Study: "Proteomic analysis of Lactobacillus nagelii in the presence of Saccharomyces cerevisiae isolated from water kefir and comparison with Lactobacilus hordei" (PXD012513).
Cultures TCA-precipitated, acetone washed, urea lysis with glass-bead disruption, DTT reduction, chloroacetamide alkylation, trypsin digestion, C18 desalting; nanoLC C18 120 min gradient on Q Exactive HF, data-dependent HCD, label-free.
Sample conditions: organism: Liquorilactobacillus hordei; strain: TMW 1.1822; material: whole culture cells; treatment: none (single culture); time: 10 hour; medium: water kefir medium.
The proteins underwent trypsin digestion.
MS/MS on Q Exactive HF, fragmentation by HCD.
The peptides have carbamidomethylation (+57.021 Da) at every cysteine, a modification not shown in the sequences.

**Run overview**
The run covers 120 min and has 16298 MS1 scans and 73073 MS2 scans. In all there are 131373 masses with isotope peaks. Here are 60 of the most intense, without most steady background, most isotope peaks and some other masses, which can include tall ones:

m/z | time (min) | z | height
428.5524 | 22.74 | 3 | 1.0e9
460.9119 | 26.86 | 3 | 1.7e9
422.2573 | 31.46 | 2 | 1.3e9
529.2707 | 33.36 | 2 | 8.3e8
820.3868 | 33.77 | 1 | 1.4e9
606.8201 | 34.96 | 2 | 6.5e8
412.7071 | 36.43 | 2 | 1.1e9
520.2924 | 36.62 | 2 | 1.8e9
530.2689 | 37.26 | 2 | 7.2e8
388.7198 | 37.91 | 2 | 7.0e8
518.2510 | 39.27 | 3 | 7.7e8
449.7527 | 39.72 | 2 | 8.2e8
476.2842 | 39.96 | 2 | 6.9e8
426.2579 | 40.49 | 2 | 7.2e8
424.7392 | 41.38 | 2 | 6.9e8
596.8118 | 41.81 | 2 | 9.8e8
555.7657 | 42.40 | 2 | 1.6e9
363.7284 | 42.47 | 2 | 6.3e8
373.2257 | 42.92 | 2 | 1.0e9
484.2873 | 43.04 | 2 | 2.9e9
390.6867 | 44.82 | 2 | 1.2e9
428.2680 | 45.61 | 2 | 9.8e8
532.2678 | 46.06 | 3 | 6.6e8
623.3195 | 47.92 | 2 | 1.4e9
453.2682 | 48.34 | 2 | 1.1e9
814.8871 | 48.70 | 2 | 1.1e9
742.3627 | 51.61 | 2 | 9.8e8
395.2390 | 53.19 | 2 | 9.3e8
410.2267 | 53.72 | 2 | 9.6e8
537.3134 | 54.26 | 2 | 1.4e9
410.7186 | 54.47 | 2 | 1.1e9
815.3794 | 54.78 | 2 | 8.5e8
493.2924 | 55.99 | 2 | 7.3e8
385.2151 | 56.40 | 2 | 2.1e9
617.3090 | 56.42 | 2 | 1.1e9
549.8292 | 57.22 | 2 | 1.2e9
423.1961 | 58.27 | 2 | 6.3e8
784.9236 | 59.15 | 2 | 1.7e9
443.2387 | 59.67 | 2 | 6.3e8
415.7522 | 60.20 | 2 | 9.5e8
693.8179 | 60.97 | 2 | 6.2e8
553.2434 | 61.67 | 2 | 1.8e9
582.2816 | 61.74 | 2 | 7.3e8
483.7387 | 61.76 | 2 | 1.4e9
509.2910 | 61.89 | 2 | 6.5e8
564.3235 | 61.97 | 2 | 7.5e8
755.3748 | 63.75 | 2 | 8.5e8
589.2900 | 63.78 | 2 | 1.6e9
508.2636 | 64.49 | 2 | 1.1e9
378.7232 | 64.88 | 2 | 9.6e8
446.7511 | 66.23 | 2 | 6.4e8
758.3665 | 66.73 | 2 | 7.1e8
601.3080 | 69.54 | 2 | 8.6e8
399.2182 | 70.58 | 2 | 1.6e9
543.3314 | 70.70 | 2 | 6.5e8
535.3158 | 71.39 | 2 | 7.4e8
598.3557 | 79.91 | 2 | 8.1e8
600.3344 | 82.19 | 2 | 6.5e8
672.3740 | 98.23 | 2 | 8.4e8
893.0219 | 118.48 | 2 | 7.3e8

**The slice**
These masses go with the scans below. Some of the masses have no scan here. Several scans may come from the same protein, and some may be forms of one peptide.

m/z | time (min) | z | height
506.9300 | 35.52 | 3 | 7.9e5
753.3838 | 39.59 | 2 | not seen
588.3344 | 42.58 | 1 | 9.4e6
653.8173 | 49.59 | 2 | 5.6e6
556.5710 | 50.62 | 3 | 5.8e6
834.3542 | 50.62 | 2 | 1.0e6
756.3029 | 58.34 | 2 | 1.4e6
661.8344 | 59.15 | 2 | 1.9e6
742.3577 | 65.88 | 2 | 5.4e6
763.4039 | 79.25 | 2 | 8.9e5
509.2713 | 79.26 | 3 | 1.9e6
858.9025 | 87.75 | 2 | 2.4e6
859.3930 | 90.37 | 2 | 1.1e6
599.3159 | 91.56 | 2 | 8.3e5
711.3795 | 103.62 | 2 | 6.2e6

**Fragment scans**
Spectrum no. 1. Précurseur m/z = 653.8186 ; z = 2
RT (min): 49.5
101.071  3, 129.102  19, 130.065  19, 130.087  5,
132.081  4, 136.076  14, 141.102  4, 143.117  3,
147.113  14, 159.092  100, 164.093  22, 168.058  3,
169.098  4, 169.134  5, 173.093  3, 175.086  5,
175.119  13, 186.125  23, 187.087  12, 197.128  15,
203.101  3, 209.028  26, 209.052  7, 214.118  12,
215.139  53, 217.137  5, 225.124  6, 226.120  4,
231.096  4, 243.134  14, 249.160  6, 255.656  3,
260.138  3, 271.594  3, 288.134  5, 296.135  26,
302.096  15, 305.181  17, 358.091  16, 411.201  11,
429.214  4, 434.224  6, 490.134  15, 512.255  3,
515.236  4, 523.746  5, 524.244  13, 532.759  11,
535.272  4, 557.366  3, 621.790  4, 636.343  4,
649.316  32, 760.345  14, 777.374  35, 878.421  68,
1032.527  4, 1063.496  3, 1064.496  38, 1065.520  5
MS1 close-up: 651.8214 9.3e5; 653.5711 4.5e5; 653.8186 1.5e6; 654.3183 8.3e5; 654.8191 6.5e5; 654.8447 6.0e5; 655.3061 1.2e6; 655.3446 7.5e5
Proposed peptide: ELWTQNTEGTK
Probability: 99%
Alternative assignments: n/a
Source protein: ATP-dependent DNA helicase (BSQ49_01895, A0A3Q8CAJ6, Liquorilactobacillus hordei)
Interpreted peaks:
y1 147.113
y3 305.181
y4 434.224
y5 535.272
y6 649.316
y7 777.374
y8 878.421
y9 1064.496
y9²⁺ 532.759
b2 243.134
b3 429.214
y1-H2O 129.102
y1-NH3 130.087
y7-NH3 760.345
y9-H2O²⁺ 523.746
y9-NH3²⁺ 524.244
b2-H2O 225.124
b3-H2O 411.201
b4-H2O 512.255
a2 215.139
TE-CO internal 203.101
TE internal 231.096
WT-CO internal 260.138
WT internal 288.134
imm Q 101.071
imm W 159.092

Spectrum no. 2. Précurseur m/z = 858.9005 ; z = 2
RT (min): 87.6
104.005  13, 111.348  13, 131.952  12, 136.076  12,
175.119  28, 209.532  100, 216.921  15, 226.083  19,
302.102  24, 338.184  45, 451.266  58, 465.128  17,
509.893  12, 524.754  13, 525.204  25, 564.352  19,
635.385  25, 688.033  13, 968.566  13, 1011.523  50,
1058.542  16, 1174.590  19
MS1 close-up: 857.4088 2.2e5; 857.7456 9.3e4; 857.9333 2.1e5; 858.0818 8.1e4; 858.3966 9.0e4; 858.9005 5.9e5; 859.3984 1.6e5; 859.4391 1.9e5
Proposed peptide: ENGNQYNDFAILYR
Probability: 99%
Alternative assignments: n/a
Source protein: ATP-dependent DNA helicase (BSQ49_01895, A0A3Q8CAJ6, Liquorilactobacillus hordei)
Interpreted peaks:
y1 175.119
y2 338.184
y3 451.266
y4 564.352
y5 635.385
y8 1011.523
y9 1174.590
b2-H2O 226.083
b5-H2O 525.204
imm Y 136.076

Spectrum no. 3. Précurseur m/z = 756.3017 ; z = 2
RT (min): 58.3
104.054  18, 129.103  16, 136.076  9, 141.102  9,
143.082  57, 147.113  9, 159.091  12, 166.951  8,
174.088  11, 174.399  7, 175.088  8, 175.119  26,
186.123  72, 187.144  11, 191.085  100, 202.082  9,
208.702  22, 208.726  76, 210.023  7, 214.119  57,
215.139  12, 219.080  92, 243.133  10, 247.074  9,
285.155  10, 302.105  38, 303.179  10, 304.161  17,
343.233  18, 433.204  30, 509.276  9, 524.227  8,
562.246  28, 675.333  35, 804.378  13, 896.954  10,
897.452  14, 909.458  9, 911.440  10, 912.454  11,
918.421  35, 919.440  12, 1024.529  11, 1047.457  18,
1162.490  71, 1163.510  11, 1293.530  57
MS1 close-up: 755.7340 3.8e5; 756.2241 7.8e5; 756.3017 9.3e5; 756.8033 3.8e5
Proposed peptide: SMMDENELEEER
Probability: 99%
Alternative assignments: n/a
Source protein: ATP-dependent DNA helicase (BSQ49_01895, A0A3Q8CAJ6, Liquorilactobacillus hordei)
Interpreted peaks:
y1 175.119
y2 304.161
y3 433.204
y4 562.246
y5 675.333
y6 804.378
y7 918.421
y8 1047.457
y8²⁺ 524.227
y9 1162.490
y10 1293.530
b2 219.080
a2 191.085
EL-CO internal 215.139
EL internal 243.133
MD internal 247.074
imm M 104.054

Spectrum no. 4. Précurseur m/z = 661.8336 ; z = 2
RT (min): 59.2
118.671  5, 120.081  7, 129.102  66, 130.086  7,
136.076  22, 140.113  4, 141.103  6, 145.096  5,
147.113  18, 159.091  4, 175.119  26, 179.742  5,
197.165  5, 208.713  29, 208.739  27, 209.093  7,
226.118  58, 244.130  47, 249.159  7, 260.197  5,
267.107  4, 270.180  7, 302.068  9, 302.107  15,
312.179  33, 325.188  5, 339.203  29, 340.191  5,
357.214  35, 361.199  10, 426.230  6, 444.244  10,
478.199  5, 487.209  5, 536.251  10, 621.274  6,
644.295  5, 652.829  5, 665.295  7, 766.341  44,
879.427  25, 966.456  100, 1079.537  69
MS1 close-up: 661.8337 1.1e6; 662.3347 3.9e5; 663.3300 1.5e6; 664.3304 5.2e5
Proposed peptide: DKLSITEMTER
Probability: 99%
Alternative assignments: n/a
Source protein: ATP-dependent DNA helicase (BSQ49_01895, A0A3Q8CAJ6, Liquorilactobacillus hordei)
Interpreted peaks:
y1 175.119
y4 536.251
y5 665.295
y6 766.341
y7 879.427
y8 966.456
y9 1079.537
b2 244.130
b3 357.214
b4 444.244
b2-H2O 226.118
b3-H2O 339.203
b3-NH3 340.191
precursor-H2O²⁺ 652.829

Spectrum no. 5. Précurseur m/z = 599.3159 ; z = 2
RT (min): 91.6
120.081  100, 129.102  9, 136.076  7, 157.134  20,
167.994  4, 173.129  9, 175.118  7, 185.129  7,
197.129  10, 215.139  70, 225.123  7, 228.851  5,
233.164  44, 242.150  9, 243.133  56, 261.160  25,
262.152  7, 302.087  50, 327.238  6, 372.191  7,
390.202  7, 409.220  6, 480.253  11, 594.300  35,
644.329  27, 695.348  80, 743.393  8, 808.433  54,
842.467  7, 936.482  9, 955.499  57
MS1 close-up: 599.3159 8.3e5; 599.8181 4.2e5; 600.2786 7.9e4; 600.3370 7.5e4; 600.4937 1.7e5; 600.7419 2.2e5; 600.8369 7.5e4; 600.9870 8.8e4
Proposed peptide: ELFLTNAFSR
Probability: 99%
Alternative assignments: n/a
Source protein: ATP-dependent DNA helicase (BSQ49_01895, A0A3Q8CAJ6, Liquorilactobacillus hordei)
Interpreted peaks:
y1 175.118
y2 262.152
y3 409.220
y4 480.253
y5 594.300
y6 695.348
y7 808.433
y8 955.499
b2 243.133
b3 390.202
b8 936.482
b2-H2O 225.123
b3-H2O 372.191
a2 215.139
LF-CO internal 233.164
LF internal 261.160
imm F 120.081

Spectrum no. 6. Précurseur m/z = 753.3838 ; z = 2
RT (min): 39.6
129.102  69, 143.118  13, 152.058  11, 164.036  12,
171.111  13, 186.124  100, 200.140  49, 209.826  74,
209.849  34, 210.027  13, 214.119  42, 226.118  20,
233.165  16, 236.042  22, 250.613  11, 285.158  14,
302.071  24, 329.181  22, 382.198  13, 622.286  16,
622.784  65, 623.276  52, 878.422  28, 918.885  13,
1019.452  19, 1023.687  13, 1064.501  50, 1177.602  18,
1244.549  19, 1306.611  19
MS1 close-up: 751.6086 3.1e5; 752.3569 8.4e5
Proposed peptide: AKELWTQNTEGTK
Probability: 90%
Alternative assignments: n/a
Source protein: ATP-dependent DNA helicase (BSQ49_01895, A0A3Q8CAJ6, Liquorilactobacillus hordei)
Interpreted peaks:
y8 878.422
y9 1064.501
b2 200.140
b3 329.181
y1-H2O 129.102

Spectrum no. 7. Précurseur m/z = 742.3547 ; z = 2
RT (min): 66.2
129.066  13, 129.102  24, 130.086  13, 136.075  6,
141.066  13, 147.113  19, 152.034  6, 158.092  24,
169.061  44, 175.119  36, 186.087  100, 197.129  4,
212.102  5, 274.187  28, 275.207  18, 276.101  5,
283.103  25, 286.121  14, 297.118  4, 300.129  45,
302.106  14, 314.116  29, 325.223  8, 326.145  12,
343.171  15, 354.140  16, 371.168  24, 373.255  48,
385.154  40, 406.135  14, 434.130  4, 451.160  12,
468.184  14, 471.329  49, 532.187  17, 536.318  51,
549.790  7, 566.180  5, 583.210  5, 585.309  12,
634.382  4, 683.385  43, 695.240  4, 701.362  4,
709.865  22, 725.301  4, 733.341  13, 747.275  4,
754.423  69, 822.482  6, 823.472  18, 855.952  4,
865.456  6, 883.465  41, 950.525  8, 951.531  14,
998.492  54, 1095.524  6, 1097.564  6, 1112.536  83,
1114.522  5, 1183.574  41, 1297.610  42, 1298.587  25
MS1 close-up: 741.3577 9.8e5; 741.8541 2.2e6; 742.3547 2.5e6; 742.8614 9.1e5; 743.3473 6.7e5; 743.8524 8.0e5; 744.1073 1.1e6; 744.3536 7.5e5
Proposed peptide: GQNANDEAFYVVR isolated at M+1
Probability: 99%
Alternative assignments: n/a
Source protein: ATP-dependent DNA helicase (BSQ49_01895, A0A3Q8CAJ6, Liquorilactobacillus hordei)
Interpreted peaks:
y1 175.119
y2 274.187
y3 373.255
y4 536.318
y5 683.385
y6 754.423
y7 883.465
y8 998.492
y9 1112.536
y10 1183.574
y11 1297.610
b2 186.087
b3 300.129
b4 371.168
y7-H2O 865.456
b2-NH3 169.061
b3-NH3 283.103
b4-NH3 354.140
b5-NH3 468.184
b6-NH3 583.210
a2 158.092
a4 343.171
precursor-NH3²⁺ 733.341
imm Y 136.075

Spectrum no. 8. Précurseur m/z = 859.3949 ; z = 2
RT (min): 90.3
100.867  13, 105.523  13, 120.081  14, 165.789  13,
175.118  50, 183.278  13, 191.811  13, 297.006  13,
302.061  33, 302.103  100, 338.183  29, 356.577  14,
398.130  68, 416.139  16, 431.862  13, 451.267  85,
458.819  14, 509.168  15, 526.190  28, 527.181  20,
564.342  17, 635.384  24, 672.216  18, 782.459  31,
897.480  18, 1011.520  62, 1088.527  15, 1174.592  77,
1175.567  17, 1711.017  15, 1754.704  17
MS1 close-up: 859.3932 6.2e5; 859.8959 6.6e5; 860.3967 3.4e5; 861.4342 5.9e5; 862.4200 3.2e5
Against scan 2, this peptide measures about 0.99 Da heavier. Recurring here: scan 2's y1, y2, y3, y4, y5, y8 and y9.
Proposed peptide: EN(+0.98)GNQYNDFAILYR
Probability: 85%
Alternative assignments: ENGN(+0.98)QYNDFAILYR (5%)
Source protein: ATP-dependent DNA helicase (BSQ49_01895, A0A3Q8CAJ6, Liquorilactobacillus hordei)
Interpreted peaks for the leading candidate:
y1 175.118
y2 338.183
y3 451.267
y4 564.342
y5 635.384
y6 782.459
y7 897.480
y8 1011.520
y9 1174.592
b3 302.103
b4 416.139
b4-H2O 398.130
b5-H2O 526.190
b5-NH3 527.181
imm F 120.081

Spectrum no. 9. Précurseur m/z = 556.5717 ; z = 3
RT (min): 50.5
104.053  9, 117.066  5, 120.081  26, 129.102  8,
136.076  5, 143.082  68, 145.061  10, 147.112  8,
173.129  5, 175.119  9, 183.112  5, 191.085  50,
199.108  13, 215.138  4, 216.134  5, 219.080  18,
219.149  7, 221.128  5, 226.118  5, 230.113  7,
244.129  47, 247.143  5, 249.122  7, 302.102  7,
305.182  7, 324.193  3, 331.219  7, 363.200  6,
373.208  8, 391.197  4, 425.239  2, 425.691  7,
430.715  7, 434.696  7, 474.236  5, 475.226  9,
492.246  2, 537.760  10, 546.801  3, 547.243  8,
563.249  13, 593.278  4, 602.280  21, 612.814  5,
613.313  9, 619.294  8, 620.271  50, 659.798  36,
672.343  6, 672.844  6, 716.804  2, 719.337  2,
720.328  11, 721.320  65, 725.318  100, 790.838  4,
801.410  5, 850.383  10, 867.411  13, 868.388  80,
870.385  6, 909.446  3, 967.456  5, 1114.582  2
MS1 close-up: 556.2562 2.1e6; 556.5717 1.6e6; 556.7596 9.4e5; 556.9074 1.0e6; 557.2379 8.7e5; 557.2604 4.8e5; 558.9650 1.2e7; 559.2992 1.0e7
Against scan 3, the neutral mass is about 156.10 Da heavier. Recurring here: that scan's b2 and y1. Moved by the same mass, divided by the ion's charge: scan 3's y8²⁺ to 602.280 (y9²⁺ here).
Proposed peptide: SMMDENELEEERR
Probability: 99%
Alternative assignments: n/a
Source protein: ATP-dependent DNA helicase (BSQ49_01895, A0A3Q8CAJ6, Liquorilactobacillus hordei)
Interpreted peaks:
y1 175.119
y2 331.219
y8²⁺ 537.760
y9²⁺ 602.280
y10²⁺ 659.798
y11²⁺ 725.318
y12²⁺ 790.838
b2 219.080
y9-H2O²⁺ 593.278
y11-NH3²⁺ 716.804
a2 191.085
imm M 104.053

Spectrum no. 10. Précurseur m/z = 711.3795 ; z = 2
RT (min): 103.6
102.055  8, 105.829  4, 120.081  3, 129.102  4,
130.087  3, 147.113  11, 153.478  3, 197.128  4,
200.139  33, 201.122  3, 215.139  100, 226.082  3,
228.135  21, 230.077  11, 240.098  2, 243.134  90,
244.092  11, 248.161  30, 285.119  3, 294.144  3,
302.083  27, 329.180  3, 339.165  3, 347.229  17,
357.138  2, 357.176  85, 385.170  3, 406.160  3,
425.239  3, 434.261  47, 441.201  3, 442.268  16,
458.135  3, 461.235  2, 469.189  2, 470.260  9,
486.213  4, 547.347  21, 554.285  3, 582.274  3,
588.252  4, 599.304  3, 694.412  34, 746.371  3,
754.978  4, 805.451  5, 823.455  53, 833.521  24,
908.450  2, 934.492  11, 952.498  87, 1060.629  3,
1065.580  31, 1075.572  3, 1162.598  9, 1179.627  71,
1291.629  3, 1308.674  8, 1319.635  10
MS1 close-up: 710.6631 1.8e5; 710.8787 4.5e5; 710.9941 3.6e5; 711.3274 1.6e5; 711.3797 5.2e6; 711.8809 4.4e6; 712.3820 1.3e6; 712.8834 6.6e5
Proposed peptide: LENLEEFLSVTK
Probability: 99%
Alternative assignments: n/a
Source protein: ATP-dependent DNA helicase (BSQ49_01895, A0A3Q8CAJ6, Liquorilactobacillus hordei)
Interpreted peaks:
y1 147.113
y2 248.161
y3 347.229
y4 434.261
y5 547.347
y6 694.412
y7 823.455
y8 952.498
y9 1065.580
y10 1179.627
y11 1308.674
b2 243.134
b3 357.176
b4 470.260
b5 599.304
y1-H2O 129.102
y1-NH3 130.087
y7-H2O 805.451
y8-H2O 934.492
y10-NH3 1162.598
b3-H2O 339.165
b5-NH3 582.274
a2 215.139
a3 329.180
a4 442.268
NL-CO internal 200.139
LS internal 201.122
EN-H2O internal 226.082
NL internal 228.135
EN internal 244.092
EEF internal 406.160
imm E 102.055
imm F 120.081

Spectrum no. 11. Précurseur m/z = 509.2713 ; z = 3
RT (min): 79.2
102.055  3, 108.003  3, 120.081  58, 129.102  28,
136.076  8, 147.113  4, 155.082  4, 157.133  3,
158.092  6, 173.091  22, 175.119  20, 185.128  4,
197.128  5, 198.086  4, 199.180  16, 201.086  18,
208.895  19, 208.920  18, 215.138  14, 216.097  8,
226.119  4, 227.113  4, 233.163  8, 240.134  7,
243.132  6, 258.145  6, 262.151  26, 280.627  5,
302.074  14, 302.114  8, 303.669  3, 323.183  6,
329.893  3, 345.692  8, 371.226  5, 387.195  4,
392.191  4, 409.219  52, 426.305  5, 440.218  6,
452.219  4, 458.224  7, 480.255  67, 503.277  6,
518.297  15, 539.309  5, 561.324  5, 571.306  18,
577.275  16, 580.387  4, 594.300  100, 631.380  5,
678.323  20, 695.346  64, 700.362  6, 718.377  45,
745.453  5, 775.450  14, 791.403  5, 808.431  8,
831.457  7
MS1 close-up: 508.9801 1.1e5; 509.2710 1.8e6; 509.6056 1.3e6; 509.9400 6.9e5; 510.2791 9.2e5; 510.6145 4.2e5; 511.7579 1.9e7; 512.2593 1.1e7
Compared with scan 5, the neutral mass is about 328.17 Da heavier. Recurring here: scan 5's y1, y2, y3, y4, y5, y6 and y7. Shifted by that mass: that scan's b2 to 571.306 (b5 here), b3 to 718.377 (b6 here).
Proposed peptide: AEKELFLTNAFSR
Probability: 99%
Alternative assignments: n/a
Source protein: ATP-dependent DNA helicase (BSQ49_01895, A0A3Q8CAJ6, Liquorilactobacillus hordei)
Interpreted peaks:
y1 175.119
y2 262.151
y3 409.219
y4 480.255
y5 594.300
y6 695.346
y7 808.431
b2 201.086
b4 458.224
b5 571.306
b6 718.377
b7 831.457
y1-NH3 158.092
y3-NH3 392.191
y5-NH3 577.275
y6-NH3 678.323
y7-NH3 791.403
b4-H2O 440.218
b6-H2O 700.362
a2 173.091
LT-H2O internal 197.128
TN-H2O internal 198.086
LT internal 215.138
TN internal 216.097
EK-H2O internal 240.134
EL internal 243.132
EK internal 258.145
KEL internal 371.226
KELF internal 518.297
imm E 102.055
imm F 120.081

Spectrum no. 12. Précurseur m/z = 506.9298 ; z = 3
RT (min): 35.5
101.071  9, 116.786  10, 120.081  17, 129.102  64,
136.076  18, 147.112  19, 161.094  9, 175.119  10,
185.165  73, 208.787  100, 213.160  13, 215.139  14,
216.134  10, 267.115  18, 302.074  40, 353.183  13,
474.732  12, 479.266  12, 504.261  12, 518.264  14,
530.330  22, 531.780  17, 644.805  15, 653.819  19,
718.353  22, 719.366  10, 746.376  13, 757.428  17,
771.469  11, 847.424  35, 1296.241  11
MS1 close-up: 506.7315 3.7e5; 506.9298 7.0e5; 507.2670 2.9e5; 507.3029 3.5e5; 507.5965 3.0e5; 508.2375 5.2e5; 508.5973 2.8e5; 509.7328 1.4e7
Proposed peptide: VLEDSKTLENQSR
Probability: 99%
Alternative assignments: n/a
Source protein: ATP-dependent DNA helicase (BSQ49_01895, A0A3Q8CAJ6, Liquorilactobacillus hordei)
Interpreted peaks:
y1 175.119
y4 504.261
y6 746.376
y7 847.424
y9²⁺ 531.780
y11²⁺ 653.819
b2 213.160
y8-H2O²⁺ 479.266
y11-H2O²⁺ 644.805
a2 185.165
imm Q 101.071

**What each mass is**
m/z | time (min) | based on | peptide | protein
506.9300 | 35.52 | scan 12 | VLEDSKTLENQSR | ATP-dependent DNA helicase (A0A3Q8CAJ6)
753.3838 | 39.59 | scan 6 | AKELWTQNTEGTK | ATP-dependent DNA helicase (A0A3Q8CAJ6)
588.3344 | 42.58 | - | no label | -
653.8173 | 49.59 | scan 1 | ELWTQNTEGTK | ATP-dependent DNA helicase (A0A3Q8CAJ6)
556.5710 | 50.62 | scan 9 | SMMDENELEEERR | ATP-dependent DNA helicase (A0A3Q8CAJ6)
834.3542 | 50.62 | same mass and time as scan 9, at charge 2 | SMMDENELEEERR | ATP-dependent DNA helicase (A0A3Q8CAJ6)
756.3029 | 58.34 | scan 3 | SMMDENELEEER | ATP-dependent DNA helicase (A0A3Q8CAJ6)
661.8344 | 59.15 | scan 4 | DKLSITEMTER | ATP-dependent DNA helicase (A0A3Q8CAJ6)
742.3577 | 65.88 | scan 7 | GQNANDEAFYVVR isolated at M+1 | ATP-dependent DNA helicase (A0A3Q8CAJ6)
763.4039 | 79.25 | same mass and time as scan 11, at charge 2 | AEKELFLTNAFSR | ATP-dependent DNA helicase (A0A3Q8CAJ6)
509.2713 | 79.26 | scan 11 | AEKELFLTNAFSR | ATP-dependent DNA helicase (A0A3Q8CAJ6)
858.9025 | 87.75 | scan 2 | ENGNQYNDFAILYR | ATP-dependent DNA helicase (A0A3Q8CAJ6)
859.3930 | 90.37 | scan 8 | EN(+0.98)GNQYNDFAILYR | ATP-dependent DNA helicase (A0A3Q8CAJ6)
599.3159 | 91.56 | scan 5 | ELFLTNAFSR | ATP-dependent DNA helicase (A0A3Q8CAJ6)
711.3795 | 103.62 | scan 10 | LENLEEFLSVTK | ATP-dependent DNA helicase (A0A3Q8CAJ6)

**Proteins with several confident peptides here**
- Scans 1, 2, 3, 4, 5, 6, 7, 8, 9, 10, 11 and 12: 11 peptides of ATP-dependent DNA helicase (BSQ49_01895, A0A3Q8CAJ6, Liquorilactobacillus hordei). These scans cover residues 306-318, 324-336, 344-357, 474-484, 494-518, 588-600 and 609-621 of its 744 residues.